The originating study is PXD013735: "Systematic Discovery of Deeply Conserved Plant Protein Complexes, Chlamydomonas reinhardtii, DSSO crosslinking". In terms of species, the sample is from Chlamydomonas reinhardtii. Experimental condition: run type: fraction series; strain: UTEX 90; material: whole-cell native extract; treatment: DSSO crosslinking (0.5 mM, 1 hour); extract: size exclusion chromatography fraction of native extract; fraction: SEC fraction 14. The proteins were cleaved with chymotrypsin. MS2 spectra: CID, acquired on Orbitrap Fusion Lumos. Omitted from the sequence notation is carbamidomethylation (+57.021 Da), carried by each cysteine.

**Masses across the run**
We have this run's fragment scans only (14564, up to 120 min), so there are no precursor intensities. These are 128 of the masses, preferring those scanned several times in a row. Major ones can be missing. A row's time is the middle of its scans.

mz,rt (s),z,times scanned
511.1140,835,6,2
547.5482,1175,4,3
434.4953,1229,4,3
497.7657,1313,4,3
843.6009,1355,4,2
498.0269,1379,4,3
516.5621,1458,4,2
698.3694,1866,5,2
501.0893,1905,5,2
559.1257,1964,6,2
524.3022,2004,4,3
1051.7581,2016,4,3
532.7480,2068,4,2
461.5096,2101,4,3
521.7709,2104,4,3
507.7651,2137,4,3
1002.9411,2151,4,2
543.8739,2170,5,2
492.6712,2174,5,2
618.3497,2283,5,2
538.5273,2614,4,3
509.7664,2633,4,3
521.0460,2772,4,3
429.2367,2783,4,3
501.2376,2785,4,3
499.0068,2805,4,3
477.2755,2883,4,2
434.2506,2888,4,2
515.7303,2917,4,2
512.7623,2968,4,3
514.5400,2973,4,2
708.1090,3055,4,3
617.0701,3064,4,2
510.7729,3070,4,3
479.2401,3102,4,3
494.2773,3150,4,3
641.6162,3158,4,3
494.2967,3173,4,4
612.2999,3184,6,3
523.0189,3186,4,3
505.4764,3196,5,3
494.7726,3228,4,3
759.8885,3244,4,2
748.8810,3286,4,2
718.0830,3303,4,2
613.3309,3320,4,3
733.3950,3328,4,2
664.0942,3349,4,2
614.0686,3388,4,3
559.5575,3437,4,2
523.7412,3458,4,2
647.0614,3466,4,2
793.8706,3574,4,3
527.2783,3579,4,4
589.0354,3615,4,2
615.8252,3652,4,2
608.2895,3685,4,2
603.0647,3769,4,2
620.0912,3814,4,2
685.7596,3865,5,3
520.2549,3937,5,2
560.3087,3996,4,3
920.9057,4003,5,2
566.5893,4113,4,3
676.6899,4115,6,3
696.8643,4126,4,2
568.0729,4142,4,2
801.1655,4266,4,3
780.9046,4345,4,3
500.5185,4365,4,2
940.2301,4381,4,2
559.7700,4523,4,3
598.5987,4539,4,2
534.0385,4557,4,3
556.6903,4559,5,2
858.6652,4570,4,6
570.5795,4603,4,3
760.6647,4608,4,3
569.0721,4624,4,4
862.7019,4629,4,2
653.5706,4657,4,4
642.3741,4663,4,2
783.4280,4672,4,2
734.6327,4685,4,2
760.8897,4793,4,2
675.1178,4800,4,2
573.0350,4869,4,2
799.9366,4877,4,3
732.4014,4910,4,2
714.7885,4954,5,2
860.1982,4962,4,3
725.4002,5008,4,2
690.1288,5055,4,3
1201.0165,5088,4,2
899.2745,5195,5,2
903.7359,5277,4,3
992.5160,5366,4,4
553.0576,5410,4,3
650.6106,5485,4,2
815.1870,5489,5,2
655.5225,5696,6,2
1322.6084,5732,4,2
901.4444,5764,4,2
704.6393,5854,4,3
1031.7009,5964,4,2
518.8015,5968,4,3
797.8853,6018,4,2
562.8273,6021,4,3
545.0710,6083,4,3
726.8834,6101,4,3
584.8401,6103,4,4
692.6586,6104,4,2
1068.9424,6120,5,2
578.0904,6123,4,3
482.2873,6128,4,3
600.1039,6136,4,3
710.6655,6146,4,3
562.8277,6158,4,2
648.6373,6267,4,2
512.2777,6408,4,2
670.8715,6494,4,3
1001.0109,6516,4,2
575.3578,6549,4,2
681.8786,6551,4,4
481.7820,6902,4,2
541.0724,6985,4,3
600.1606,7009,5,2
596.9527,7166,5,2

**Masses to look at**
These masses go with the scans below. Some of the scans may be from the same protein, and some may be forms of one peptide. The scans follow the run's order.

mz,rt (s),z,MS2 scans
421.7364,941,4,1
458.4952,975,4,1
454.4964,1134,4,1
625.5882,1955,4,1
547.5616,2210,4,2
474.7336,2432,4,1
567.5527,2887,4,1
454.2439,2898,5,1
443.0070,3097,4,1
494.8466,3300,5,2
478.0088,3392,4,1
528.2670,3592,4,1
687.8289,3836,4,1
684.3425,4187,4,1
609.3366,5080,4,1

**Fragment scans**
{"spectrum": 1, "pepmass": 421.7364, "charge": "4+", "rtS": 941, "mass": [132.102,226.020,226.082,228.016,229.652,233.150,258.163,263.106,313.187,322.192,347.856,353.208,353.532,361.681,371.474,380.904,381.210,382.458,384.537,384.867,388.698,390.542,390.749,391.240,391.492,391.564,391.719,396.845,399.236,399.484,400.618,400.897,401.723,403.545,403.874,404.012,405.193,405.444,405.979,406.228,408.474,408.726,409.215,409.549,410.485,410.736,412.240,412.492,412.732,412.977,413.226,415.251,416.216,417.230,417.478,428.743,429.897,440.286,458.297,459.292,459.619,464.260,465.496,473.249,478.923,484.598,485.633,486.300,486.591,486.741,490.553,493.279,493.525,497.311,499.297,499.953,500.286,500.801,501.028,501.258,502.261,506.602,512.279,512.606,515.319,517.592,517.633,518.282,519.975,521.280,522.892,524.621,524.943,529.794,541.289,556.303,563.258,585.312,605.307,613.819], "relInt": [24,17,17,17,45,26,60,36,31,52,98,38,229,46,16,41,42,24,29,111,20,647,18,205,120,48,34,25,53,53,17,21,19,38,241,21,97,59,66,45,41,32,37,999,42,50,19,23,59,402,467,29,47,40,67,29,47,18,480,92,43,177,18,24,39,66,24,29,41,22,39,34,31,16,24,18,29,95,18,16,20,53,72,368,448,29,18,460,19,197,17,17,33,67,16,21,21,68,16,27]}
First choice: SIRRAGSAGANQGPKTL
Estimated probability: 90%
Alternative assignments: nothing close
Protein: Coatomer subunit alpha (CHLRE_13g565850v5, A0A2K3CZA0)
Peak labels: 132.102 = y1 +L; 233.150 = y2 +T; 458.297 = y4 +PK; 229.652 = y4^2; 515.319 = y5 +G; 258.163 = y5^2; 322.192 = y6^2 +Q; 428.743 = b9^2; 464.260 = b10^2 +A; 521.280 = b11^2 +N; 347.856 = b11^3; 585.312 = b12^2 +Q; 390.542 = b12^3; 613.819 = b13^2 +G; 409.549 = b13^3; 484.598 = b15^3 +PK; 518.282 = b16^3 +T; 440.286 = y4-18; 497.311 = y5-18; 313.187 = y6-18^2; 391.719 = b8-17^2; 512.279 = b11-18^2; 605.307 = b13-17^2; 417.230 = p-18^4; 417.478 = p-17^4

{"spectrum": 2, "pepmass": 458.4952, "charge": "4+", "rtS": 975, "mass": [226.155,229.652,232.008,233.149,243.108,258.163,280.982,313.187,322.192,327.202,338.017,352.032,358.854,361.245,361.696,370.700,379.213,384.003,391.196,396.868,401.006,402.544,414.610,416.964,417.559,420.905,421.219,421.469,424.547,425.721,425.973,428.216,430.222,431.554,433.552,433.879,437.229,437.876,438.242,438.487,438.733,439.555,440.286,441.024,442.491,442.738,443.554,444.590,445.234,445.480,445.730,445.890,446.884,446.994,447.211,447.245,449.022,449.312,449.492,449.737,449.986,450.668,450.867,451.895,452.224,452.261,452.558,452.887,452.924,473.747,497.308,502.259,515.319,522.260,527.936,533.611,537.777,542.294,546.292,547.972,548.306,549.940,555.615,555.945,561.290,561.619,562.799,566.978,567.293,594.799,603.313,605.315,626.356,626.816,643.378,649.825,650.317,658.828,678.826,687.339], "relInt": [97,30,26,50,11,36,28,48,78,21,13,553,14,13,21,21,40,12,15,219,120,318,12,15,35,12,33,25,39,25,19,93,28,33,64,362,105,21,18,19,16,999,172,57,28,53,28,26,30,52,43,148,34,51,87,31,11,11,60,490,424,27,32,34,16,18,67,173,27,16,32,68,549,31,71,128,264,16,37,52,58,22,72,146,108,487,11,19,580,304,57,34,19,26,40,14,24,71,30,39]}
Compared with scan 1, this peptide measures about 147.04 Da heavier. Shared peaks include that scan's y2, y4^2, y5, y5^2 and y6^2. Moved by the same mass, divided by the ion's charge: scan 1's b9^2 to 502.259 (b10^2 here), b10^2 to 537.777 (b11^2 here), b11^2 to 594.799 (b12^2 here), b11^3 to 396.868 (b12^3 here), b12^2 to 658.828 (b13^2 here).
First choice: M(ox)SIRRAGSAGANQGPKTL
Estimated probability: 99%
Alternative assignments: nothing close
Protein: Coatomer subunit alpha (CHLRE_13g565850v5, A0A2K3CZA0)
Peak labels: 233.149 = y2 +TL; 361.245 = y3 +K; 229.652 = y4^2 +P; 515.319 = y5 +G; 258.163 = y5^2; 643.378 = y6 +Q; 322.192 = y6^2; 379.213 = y7^2 +N; 473.747 = b9^2; 502.259 = b10^2 +G; 537.777 = b11^2 +A; 358.854 = b11^3; 594.799 = b12^2 +N; 396.868 = b12^3; 658.828 = b13^2 +Q; 439.555 = b13^3; 687.339 = b14^2 +G; 533.611 = b16^3 +PK; 567.293 = b17^3 +T; 440.286 = y4-18; 497.308 = y5-18; 626.356 = y6-17; 313.187 = y6-18^2; 370.700 = y7-17^2; 649.825 = b13-18^2; 650.317 = b13-17^2; 678.826 = b14-17^2; 226.155 = PK internal; 243.108 = NQ internal; 327.202 = PKT internal

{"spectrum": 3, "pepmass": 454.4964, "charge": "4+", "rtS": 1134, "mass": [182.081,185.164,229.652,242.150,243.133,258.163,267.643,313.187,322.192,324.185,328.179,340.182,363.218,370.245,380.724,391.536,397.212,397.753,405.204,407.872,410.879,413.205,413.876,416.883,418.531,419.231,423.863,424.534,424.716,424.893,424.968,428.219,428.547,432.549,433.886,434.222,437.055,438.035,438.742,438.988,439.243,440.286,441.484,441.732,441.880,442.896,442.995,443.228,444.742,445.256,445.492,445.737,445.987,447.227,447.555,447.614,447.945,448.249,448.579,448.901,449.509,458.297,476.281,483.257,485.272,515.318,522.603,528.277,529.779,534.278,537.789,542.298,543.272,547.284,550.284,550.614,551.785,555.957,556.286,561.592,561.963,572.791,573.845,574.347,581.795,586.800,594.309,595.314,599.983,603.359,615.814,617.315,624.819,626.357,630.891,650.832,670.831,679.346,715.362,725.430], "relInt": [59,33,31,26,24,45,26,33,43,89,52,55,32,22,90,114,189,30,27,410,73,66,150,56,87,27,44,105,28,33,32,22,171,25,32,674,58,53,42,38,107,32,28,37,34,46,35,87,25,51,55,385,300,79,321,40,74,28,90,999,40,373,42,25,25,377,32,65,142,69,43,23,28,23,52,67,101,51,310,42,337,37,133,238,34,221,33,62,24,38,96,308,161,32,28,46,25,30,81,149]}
Compared with scan 2, this peptide measures about 16.00 Da lighter. Recurring here: scan 2's y4^2, y5, y5^2 and y6^2. Moved by the same mass, divided by the ion's charge: that scan's b11^2 to 529.779, b12^2 to 586.800, b12^3 to 391.536, b13^2 to 650.832, b13^3 to 434.222.
First choice: MSIRRAGSAGANQGPKTL
Estimated probability: 90%
Alternative assignments: nothing close
Protein: Coatomer subunit alpha (CHLRE_13g565850v5, A0A2K3CZA0)
Peak labels: 458.297 = y4; 229.652 = y4^2; 515.318 = y5 +G; 258.163 = y5^2; 322.192 = y6^2 +Q; 529.779 = b11^2; 586.800 = b12^2 +N; 391.536 = b12^3; 650.832 = b13^2 +Q; 434.222 = b13^3; 679.346 = b14^2 +G; 528.277 = b16^3 +PK; 561.963 = b17^3 +T; 440.286 = y4-18; 313.187 = y6-18^2; 626.357 = b5-18; 670.831 = b14-17^2

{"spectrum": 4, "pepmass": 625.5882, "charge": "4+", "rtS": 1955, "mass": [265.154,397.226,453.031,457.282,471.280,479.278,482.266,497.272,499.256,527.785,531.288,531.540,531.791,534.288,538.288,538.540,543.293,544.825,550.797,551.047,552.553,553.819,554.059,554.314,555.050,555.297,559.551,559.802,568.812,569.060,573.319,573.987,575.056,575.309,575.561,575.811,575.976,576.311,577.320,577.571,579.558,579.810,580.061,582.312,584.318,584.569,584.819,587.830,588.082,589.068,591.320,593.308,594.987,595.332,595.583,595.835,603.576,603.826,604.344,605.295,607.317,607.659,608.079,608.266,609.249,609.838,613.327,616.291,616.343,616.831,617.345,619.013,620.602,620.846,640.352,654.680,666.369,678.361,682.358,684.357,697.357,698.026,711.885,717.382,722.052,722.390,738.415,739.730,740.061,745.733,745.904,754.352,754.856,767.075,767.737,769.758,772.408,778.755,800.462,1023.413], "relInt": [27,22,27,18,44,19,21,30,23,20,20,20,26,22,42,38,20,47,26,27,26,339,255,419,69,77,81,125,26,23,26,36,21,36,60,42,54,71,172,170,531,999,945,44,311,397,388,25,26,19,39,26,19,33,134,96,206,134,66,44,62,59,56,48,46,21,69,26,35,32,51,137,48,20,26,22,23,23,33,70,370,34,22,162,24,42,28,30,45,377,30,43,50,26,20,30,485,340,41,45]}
First choice: AIPKEAARGDTAPDAKRGLGTSAVF
Estimated probability: 75%
Alternative assignments: nothing close
Protein: Coatomer subunit alpha (CHLRE_13g565850v5, A0A2K3CZA0), if the peptide is right
Peak labels: 265.154 = y2 +VF; 553.819 = y11^2; 745.904 = y15^2; 740.061 = y22^3; 555.297 = y22^4; 772.408 = y23^3 +P; 579.558 = y23^4; 591.320 = b12^2; 697.357 = b14^2 +PD; 640.352 = b19^3; 722.052 = b22^3 +GTS; 745.733 = b23^3 +A; 778.755 = b24^3 +V; 582.312 = b12-18^2; 497.272 = PKEAA internal; 579.810 = y23^4+i; 580.061 = y23^4+2i; 722.390 = b22^3+i

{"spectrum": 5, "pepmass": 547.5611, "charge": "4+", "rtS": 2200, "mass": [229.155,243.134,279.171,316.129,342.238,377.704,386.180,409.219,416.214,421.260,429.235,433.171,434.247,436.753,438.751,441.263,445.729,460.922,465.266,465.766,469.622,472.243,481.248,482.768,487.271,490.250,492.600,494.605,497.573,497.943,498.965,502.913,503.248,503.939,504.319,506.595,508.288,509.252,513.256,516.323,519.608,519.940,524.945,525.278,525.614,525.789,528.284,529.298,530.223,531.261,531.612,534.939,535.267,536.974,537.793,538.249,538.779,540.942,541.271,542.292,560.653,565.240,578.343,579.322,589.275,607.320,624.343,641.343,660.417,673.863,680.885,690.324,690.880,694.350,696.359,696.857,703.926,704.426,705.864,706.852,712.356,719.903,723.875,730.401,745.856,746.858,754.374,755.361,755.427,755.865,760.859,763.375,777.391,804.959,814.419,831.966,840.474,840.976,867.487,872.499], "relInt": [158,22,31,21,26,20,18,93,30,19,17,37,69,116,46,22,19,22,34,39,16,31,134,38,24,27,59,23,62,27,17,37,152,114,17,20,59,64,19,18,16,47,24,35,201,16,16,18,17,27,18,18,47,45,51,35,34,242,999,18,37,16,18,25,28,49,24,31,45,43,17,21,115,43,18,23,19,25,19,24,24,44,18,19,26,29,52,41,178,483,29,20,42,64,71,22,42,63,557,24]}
First choice: KIKETQLPRIQASDAVARY
Estimated probability: 90%
Alternative assignments: nothing close
Protein: DNA-directed RNA polymerases I, II, and III subunit RPABC1 (CHLRE_09g403219v5, A0A2K3DF68)
Peak labels: 409.219 = y3 +ARY; 508.288 = y4 +V; 579.322 = y5 +A; 694.350 = y6 +D; 673.863 = y12^2; 730.401 = y13^2 +L; 487.271 = y13^3; 421.260 = b7^2; 703.926 = b12^2; 469.622 = b12^3; 804.959 = b14^2 +SD; 536.974 = b14^3; 840.474 = b15^2 +A; 560.653 = b15^3; 763.375 = y7-18; 831.966 = b15-17^2; 704.426 = b12^2+i; 840.976 = b15^2+i

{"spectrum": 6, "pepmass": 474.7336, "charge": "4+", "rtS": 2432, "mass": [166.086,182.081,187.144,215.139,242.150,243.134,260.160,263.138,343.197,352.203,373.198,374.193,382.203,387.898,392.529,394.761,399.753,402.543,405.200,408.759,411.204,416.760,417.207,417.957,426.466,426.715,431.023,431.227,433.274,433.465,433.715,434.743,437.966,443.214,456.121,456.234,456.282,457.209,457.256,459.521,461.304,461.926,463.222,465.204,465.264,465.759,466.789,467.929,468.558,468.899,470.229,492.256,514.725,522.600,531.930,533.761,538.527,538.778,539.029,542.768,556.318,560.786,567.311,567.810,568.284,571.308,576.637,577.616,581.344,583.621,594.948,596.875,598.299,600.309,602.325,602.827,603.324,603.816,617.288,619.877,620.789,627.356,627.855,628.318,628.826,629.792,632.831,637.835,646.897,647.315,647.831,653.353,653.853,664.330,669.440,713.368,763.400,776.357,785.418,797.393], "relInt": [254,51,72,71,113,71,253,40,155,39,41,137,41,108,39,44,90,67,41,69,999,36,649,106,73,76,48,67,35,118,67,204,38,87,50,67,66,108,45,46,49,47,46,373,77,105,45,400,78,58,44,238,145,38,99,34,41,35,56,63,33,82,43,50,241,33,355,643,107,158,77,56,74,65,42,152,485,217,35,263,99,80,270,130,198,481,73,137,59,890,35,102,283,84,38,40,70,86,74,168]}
First choice: IDRFDEHDGPVRGVHF
Estimated probability: 90%
Alternative assignments: nothing close
Protein: Coatomer subunit alpha (CHLRE_13g565850v5, A0A2K3CZA0)
Peak labels: 166.086 = y1 +F; 434.743 = y8^2; 492.256 = y9^2 +D; 560.786 = y10^2 +H; 374.193 = y10^3; 417.207 = y11^3 +E; 594.948 = y15^3; 647.315 = b5; 776.357 = b6 +E; 457.209 = b7^2 +H; 514.725 = b8^2 +D; 797.393 = b14^2; 531.930 = b14^3; 577.616 = b15^3 +H; 470.229 = p-18^4

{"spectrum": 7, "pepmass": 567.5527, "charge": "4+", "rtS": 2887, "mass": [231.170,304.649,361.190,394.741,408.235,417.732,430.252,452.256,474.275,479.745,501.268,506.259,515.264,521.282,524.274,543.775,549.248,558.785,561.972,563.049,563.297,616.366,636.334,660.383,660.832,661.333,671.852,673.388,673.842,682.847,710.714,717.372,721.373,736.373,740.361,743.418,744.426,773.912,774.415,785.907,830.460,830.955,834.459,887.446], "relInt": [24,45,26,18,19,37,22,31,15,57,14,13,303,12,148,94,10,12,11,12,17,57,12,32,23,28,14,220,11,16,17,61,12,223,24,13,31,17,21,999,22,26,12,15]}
First choice: HARQDLIISNSEDKSIRVW
Estimated probability: 90%
Alternative assignments: nothing close
Protein: Coatomer subunit alpha (CHLRE_13g565850v5, A0A2K3CZA0)
Peak labels: 660.383 = y5; 394.741 = y6^2 +K; 452.256 = y7^2 +D; 660.832 = y11^2; 717.372 = y12^2 +I; 773.912 = y13^2 +I; 830.460 = y14^2 +L; 710.714 = y18^3; 304.649 = b5^2; 721.373 = b6 +L; 361.190 = b6^2; 834.459 = b7 +I; 417.732 = b7^2; 474.275 = b8^2 +I; 682.847 = b12^2; 740.361 = b13^2 +D; 673.842 = b12-18^2; 563.049 = p-18^4; 563.297 = p-17^4; 661.333 = y11^2+i; 774.415 = y13^2+i; 830.955 = y14^2+i

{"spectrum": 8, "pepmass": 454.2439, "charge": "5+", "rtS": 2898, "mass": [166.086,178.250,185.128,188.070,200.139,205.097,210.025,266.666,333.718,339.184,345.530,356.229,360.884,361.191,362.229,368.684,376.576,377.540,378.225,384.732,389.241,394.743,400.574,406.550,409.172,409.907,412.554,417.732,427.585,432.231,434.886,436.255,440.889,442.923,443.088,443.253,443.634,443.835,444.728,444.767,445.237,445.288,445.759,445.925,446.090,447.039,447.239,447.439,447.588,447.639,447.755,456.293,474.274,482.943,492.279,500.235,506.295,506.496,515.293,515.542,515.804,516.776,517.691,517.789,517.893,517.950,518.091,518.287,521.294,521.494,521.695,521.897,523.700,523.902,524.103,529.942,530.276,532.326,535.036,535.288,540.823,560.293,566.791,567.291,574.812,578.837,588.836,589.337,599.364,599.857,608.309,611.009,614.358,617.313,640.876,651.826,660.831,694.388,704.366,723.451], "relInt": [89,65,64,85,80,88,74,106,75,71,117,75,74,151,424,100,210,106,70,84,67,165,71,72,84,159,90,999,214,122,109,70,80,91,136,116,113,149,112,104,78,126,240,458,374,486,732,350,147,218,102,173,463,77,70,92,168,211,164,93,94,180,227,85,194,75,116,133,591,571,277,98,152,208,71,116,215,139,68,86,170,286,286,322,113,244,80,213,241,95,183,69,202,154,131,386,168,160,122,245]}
Same neutral mass as scan 7, at another charge and at about the same time. Shared peaks include that scan's b6^2, b7^2, b8^2, y6^2 and y11^2.
First choice: HARQDLIISNSEDKSIRVW
Estimated probability: 90%
Alternative assignments: nothing close
Protein: Coatomer subunit alpha (CHLRE_13g565850v5, A0A2K3CZA0)
Peak labels: 205.097 = y1 +W; 394.743 = y6^2; 516.776 = y8^2 +ED; 560.293 = y9^2 +S; 617.313 = y10^2 +N; 660.831 = y11^2 +S; 440.889 = y11^3; 361.191 = b6^2; 417.732 = b7^2 +I; 474.274 = b8^2 +I; 517.789 = b9^2 +S; 345.530 = b9^3; 574.812 = b10^2 +N; 412.554 = b11^3 +S; 443.253 = y7-18^2; 608.309 = y10-18^2; 651.826 = y11-18^2; 456.293 = SIRV internal

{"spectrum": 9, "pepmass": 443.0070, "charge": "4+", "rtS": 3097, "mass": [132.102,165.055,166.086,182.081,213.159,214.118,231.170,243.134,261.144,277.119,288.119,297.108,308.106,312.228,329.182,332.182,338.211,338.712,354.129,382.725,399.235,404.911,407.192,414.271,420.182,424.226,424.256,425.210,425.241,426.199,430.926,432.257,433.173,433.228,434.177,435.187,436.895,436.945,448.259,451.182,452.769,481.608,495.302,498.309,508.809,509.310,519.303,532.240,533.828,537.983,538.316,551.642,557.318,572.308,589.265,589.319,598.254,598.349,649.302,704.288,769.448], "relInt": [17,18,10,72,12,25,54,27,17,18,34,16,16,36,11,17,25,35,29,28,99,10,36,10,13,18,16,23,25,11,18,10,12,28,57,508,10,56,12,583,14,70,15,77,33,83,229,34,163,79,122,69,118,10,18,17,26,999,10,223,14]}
First choice: VNITEHVLVPEHRIL
Estimated probability: 95%
Alternative assignments: nothing close
Protein: DNA-directed RNA polymerases I, II, and III subunit RPABC1 (CHLRE_09g403219v5, A0A2K3DF68)
Peak labels: 132.102 = y1 +L; 382.725 = y6^2; 432.257 = y7^2 +V; 404.911 = y10^3 +HVL; 481.608 = y12^3 +TE; 519.303 = y13^3 +I; 557.318 = y14^3 +N; 214.118 = b2 +VN; 598.349 = y10-17^2; 769.448 = y13-18^2; 312.228 = VLV internal; 329.182 = NIT internal

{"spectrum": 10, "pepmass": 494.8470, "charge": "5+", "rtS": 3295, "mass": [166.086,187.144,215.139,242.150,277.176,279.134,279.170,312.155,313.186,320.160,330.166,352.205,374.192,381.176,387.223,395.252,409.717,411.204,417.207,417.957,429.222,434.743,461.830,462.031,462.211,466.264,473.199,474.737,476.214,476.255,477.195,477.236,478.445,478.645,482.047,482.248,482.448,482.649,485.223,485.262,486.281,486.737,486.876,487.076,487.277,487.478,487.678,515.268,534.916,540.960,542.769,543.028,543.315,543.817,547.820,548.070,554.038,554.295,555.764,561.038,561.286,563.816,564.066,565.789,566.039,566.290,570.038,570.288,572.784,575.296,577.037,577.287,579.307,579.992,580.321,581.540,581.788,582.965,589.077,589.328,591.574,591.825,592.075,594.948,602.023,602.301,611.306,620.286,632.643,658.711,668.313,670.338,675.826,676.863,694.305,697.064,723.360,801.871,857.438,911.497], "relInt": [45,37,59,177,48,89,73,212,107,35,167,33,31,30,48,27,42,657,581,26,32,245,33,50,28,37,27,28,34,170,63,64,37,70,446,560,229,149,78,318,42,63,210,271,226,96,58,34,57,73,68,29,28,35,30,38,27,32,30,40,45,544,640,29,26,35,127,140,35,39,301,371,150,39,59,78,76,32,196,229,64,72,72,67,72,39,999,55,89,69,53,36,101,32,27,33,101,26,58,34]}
Against scan 6, this peptide measures about 574.29 Da heavier. The peaks in common include that scan's y1, y8^2, y10^3, y11^3 and y15^3. Shifted by that mass, divided by the ion's charge: that scan's b8^2 to 801.871 (b13^2 here), b14^3 to 723.360 (b19^3 here).
First choice: RM(ox)GTLIDRFDEHDGPVRGVHF
Estimated probability: 90%
Alternative assignments: nothing close
Protein: Coatomer subunit alpha (CHLRE_13g565850v5, A0A2K3CZA0)
Peak labels: 166.086 = y1 +F; 434.743 = y8^2; 374.192 = y10^3 +HD; 417.207 = y11^3 +E; 594.948 = y15^3; 632.643 = y16^3 +I; 670.338 = y17^3 +L; 462.211 = b4; 575.296 = b5 +L; 611.306 = b10^2; 675.826 = b11^2 +E; 801.871 = b13^2 +HD; 534.916 = b13^3; 723.360 = b19^3; 602.301 = b10-18^2; 482.047 = p-64^5; 482.248 = p-64^5+i; 482.448 = p-64^5+2i; 482.649 = p-64^5+3i

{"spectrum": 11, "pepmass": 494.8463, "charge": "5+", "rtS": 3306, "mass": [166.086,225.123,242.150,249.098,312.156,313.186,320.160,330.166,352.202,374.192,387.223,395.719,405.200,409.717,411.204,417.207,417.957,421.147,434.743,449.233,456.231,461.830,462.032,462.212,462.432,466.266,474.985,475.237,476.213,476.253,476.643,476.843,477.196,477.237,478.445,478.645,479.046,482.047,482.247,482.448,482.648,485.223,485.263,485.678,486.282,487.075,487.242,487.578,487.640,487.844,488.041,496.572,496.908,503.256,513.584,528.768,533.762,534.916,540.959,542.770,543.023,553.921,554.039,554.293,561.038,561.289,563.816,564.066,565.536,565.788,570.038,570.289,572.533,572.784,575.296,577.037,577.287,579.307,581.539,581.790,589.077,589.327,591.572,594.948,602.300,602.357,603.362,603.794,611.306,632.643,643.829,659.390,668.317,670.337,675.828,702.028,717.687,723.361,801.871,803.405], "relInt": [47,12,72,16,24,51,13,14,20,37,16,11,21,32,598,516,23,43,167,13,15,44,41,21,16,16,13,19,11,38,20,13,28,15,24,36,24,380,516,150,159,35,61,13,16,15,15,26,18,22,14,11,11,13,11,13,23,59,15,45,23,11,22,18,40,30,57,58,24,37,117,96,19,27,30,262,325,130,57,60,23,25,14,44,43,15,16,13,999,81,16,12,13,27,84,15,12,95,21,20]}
Same precursor as scan 10 and at about the same time. Shared peaks include that scan's b19^3, y1, y8^2, y10^3, y11^3, y15^3, y16^3 and y17^3.
First choice: RM(ox)GTLIDRFDEHDGPVRGVHF
Estimated probability: 99%
Alternative assignments: nothing close
Protein: Coatomer subunit alpha (CHLRE_13g565850v5, A0A2K3CZA0)
Peak labels: 166.086 = y1 +F; 434.743 = y8^2; 374.192 = y10^3 +HD; 417.207 = y11^3 +E; 594.948 = y15^3; 632.643 = y16^3 +I; 670.337 = y17^3 +L; 462.212 = b4; 575.296 = b5 +L; 803.405 = b7 +ID; 611.306 = b10^2 +RFD; 675.828 = b11^2 +E; 496.572 = b12^3 +H; 801.871 = b13^2 +D; 534.916 = b13^3; 553.921 = b14^3 +G; 723.361 = b19^3; 602.300 = b10-18^2; 482.047 = p-64^5; 482.247 = p-64^5+i; 482.448 = p-64^5+2i; 482.648 = p-64^5+3i; 496.908 = b12^3+i

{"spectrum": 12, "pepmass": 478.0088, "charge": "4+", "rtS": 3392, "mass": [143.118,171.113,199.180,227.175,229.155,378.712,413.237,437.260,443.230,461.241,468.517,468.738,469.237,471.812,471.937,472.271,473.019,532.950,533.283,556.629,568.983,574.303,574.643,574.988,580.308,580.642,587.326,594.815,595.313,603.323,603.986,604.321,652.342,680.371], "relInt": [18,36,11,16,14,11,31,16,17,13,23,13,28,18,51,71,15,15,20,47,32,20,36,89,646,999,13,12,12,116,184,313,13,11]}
First choice: VAAATHGLAEDAERIGSKL
Estimated probability: 90%
Alternative assignments: nothing close
Protein: Coatomer subunit alpha (CHLRE_13g565850v5, A0A2K3CZA0)
Peak labels: 437.260 = y8^2; 594.815 = y11^2 +AED; 532.950 = y15^3; 556.629 = y16^3 +A; 580.308 = y17^3 +A; 603.986 = y18^3 +A; 171.113 = b2 +VA; 461.241 = b10^2; 533.283 = b6-18; 143.118 = a2; 580.642 = y17^3+i; 595.313 = y11^2+i; 604.321 = y18^3+i

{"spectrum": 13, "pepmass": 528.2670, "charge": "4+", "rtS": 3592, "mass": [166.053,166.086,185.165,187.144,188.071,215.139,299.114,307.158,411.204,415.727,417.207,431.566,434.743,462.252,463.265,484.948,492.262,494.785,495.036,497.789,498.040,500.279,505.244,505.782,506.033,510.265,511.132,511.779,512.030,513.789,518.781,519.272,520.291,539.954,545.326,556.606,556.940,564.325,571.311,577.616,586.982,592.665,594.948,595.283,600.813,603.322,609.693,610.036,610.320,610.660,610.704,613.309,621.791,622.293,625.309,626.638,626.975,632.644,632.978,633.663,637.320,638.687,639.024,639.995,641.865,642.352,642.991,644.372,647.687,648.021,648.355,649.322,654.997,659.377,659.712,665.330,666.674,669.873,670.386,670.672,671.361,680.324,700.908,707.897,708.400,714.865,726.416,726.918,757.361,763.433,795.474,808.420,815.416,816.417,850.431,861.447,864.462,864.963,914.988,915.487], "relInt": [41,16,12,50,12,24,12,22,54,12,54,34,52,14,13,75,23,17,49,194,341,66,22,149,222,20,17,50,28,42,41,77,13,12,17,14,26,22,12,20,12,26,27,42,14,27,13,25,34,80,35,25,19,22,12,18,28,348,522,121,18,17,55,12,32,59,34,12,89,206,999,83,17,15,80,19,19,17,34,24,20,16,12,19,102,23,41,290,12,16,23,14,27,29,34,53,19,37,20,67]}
Relative to scan 6, the neutral mass is about 214.13 Da heavier. Shared peaks include scan 6's y1, y8^2, y11^3 and y15^3. Moved by the same mass, divided by the ion's charge: that scan's b5 to 861.447 (b7 here), b8^2 to 621.791 (b10^2 here).
First choice: TLIDRFDEHDGPVRGVHF
Estimated probability: 80%
Alternative assignments: nothing close
Protein: Coatomer subunit alpha (CHLRE_13g565850v5, A0A2K3CZA0), if the peptide is right
Peak labels: 166.086 = y1 +F; 434.743 = y8^2; 625.309 = y11^2 +EHD; 417.207 = y11^3; 556.606 = y14^3 +RFD; 594.948 = y15^3 +D; 632.644 = y16^3 +I; 215.139 = b2 +TL; 861.447 = b7; 621.791 = b10^2 +EHD; 187.144 = a2; 556.940 = y14^3+i; 595.283 = y15^3+i; 622.293 = b10^2+i; 632.978 = y16^3+i

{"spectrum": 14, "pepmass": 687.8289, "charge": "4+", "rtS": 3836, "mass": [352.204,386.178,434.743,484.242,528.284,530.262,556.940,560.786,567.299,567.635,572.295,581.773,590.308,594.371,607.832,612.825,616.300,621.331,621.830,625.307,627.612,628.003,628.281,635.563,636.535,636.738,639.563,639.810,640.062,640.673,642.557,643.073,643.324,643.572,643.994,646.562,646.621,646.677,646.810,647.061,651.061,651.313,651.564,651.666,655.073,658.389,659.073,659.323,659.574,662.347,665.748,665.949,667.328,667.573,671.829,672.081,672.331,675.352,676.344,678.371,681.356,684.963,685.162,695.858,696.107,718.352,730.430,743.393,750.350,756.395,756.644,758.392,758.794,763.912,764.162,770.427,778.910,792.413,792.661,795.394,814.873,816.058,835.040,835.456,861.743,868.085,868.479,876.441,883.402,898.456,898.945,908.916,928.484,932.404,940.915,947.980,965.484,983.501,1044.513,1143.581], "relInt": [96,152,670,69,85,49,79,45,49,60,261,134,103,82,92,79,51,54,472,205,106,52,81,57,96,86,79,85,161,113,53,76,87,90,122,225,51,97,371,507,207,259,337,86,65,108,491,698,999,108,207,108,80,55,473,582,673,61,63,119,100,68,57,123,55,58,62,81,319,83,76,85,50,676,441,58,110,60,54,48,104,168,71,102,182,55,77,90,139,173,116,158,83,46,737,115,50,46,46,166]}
Compared with scan 10, the neutral mass is about 278.09 Da heavier. Recurring here: scan 10's y8^2. Shifted by that mass, divided by the ion's charge: scan 10's b10^2 to 750.350 (b12^2 here), b11^2 to 814.873 (b13^2 here), b13^2 to 940.915 (b15^2 here), b13^3 to 627.612 (b15^3 here), b19^3 to 816.058 (b21^3 here).
First choice: DYRM(ox)GTLIDRFDEHDGPVRGVHF
Estimated probability: 90%
Alternative assignments: nothing close
Protein: Coatomer subunit alpha (CHLRE_13g565850v5, A0A2K3CZA0)
Peak labels: 868.479 = y8; 434.743 = y8^2; 983.501 = y9 +D; 560.786 = y10^2 +H; 625.307 = y11^2 +E; 659.073 = y22^4; 750.350 = b12^2; 814.873 = b13^2 +E; 883.402 = b14^2 +H; 940.915 = b15^2 +D; 627.612 = b15^3; 646.621 = b16^3 +G; 816.058 = b21^3; 861.743 = b22^3 +H; 616.300 = y11-18^2; 932.404 = b15-17^2; 671.829 = p-64^4; 659.323 = y22^4+i; 659.574 = y22^4+2i; 672.081 = p-64^4+i; 672.331 = p-64^4+2i

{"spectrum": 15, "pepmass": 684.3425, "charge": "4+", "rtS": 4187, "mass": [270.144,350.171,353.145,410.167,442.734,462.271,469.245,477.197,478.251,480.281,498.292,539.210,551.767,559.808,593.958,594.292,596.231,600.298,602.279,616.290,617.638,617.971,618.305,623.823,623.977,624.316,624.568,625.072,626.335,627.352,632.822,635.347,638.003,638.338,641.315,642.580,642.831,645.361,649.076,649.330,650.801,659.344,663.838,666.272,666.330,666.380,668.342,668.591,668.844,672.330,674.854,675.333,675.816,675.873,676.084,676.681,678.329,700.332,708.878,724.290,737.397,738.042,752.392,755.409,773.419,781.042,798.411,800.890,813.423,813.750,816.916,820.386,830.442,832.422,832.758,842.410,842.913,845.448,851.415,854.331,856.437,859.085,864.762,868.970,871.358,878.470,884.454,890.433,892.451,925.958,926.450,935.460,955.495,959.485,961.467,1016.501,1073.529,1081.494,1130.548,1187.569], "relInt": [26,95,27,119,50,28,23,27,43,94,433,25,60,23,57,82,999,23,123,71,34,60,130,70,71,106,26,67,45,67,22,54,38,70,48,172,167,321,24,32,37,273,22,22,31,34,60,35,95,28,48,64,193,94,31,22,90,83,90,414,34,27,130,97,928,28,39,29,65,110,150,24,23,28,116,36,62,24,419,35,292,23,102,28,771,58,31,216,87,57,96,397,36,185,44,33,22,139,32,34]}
First choice: AASNAKAAQAAM(ox)ESVAEAVEEAKPARF
Estimated probability: 90%
Alternative assignments: nothing close
Protein: Methyl-accepting transducer domain-containing protein (CHLRE_07g334900v5, A0A2K3DK43)
Peak labels: 623.823 = y11^2; 659.344 = y12^2 +A; 708.878 = y13^2 +V; 752.392 = y14^2 +S; 816.916 = y15^2 +E; 890.433 = y16^2 +M(ox); 593.958 = y16^3; 925.958 = y17^2 +A; 617.638 = y17^3; 961.467 = y18^2 +A; 641.315 = y18^3; 864.762 = y25^3; 813.423 = b9; 884.454 = b10 +A; 442.734 = b10^2; 955.495 = b11 +A; 478.251 = b11^2; 551.767 = b12^2 +M(ox); 616.290 = b13^2 +E; 1016.501 = y19-18^2; 668.342 = b8-17; 469.245 = b11-18^2; 650.801 = b14-18^2; 700.332 = b15-18^2; 594.292 = y16^3+i; 617.971 = y17^3+i; 618.305 = y17^3+2i

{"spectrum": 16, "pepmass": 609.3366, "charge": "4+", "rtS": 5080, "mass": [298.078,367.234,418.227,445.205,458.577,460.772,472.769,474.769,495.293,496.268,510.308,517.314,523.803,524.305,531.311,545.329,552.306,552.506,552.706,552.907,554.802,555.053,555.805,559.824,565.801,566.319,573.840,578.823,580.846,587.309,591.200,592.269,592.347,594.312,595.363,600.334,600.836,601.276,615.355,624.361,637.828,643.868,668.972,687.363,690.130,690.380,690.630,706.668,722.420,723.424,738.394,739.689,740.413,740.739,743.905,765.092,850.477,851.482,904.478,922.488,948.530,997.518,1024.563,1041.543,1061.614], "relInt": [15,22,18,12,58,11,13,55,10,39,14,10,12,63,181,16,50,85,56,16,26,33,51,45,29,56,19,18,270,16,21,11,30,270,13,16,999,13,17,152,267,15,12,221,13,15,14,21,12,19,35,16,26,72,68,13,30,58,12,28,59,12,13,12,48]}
First choice: AAFHPTLPLIVSGADDRQVKLW
Estimated probability: 90%
Alternative assignments: nothing close
Protein: Coatomer subunit alpha (CHLRE_13g565850v5, A0A2K3CZA0)
Peak labels: 472.769 = y7^2; 565.801 = y9^2 +AD; 594.312 = y10^2 +G; 637.828 = y11^2 +S; 687.363 = y12^2 +V; 458.577 = y12^3; 743.905 = y13^2 +I; 496.268 = y13^3; 566.319 = y15^3 +PL; 738.394 = b7; 418.227 = b8^2 +P; 948.530 = b9 +L; 474.769 = b9^2; 1061.614 = b10 +I; 531.311 = b10^2; 580.846 = b11^2 +V; 624.361 = b12^2 +S; 1041.543 = y8-18; 615.355 = b12-18^2; 643.868 = b13-18^2

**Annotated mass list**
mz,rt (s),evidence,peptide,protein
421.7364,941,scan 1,SIRRAGSAGANQGPKTL,Coatomer subunit alpha (A0A2K3CZA0)
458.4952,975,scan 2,M(ox)SIRRAGSAGANQGPKTL,Coatomer subunit alpha (A0A2K3CZA0)
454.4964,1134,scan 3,MSIRRAGSAGANQGPKTL,Coatomer subunit alpha (A0A2K3CZA0)
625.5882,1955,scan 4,AIPKEAARGDTAPDAKRGLGTSAVF (uncertain),"Coatomer subunit alpha (A0A2K3CZA0), if the peptide is right"
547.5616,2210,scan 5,KIKETQLPRIQASDAVARY,"DNA-directed RNA polymerases I, II, and III subunit RPABC1 (A0A2K3DF68)"
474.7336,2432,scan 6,IDRFDEHDGPVRGVHF,Coatomer subunit alpha (A0A2K3CZA0)
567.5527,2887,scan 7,HARQDLIISNSEDKSIRVW,Coatomer subunit alpha (A0A2K3CZA0)
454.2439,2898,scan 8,HARQDLIISNSEDKSIRVW,Coatomer subunit alpha (A0A2K3CZA0)
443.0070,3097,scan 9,VNITEHVLVPEHRIL,"DNA-directed RNA polymerases I, II, and III subunit RPABC1 (A0A2K3DF68)"
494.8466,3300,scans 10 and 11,RM(ox)GTLIDRFDEHDGPVRGVHF,Coatomer subunit alpha (A0A2K3CZA0)
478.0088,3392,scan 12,VAAATHGLAEDAERIGSKL,Coatomer subunit alpha (A0A2K3CZA0)
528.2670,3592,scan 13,TLIDRFDEHDGPVRGVHF (uncertain),"Coatomer subunit alpha (A0A2K3CZA0), if the peptide is right"
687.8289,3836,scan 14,DYRM(ox)GTLIDRFDEHDGPVRGVHF,Coatomer subunit alpha (A0A2K3CZA0)
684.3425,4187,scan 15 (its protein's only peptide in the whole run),AASNAKAAQAAM(ox)ESVAEAVEEAKPARF,Methyl-accepting transducer domain-containing protein (A0A2K3DK43) (rests on one peptide)
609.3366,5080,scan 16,AAFHPTLPLIVSGADDRQVKLW,Coatomer subunit alpha (A0A2K3CZA0)

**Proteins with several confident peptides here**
- Scans 1, 2, 3, 6, 7, 8, 10, 11, 12, 14 and 16: 8 peptides of Coatomer subunit alpha (CHLRE_13g565850v5, A0A2K3CZA0). These scans cover residues 37-59, 211-232, 258-276, 355-372 and 763-781 of its 1245 residues. Scans 4 and 13 may belong here too.
- Scans 5 and 9: 2 peptides of DNA-directed RNA polymerases I, II, and III subunit RPABC1 (CHLRE_09g403219v5, A0A2K3DF68). These scans cover residues 129-143 and 156-174 of its 202 residues.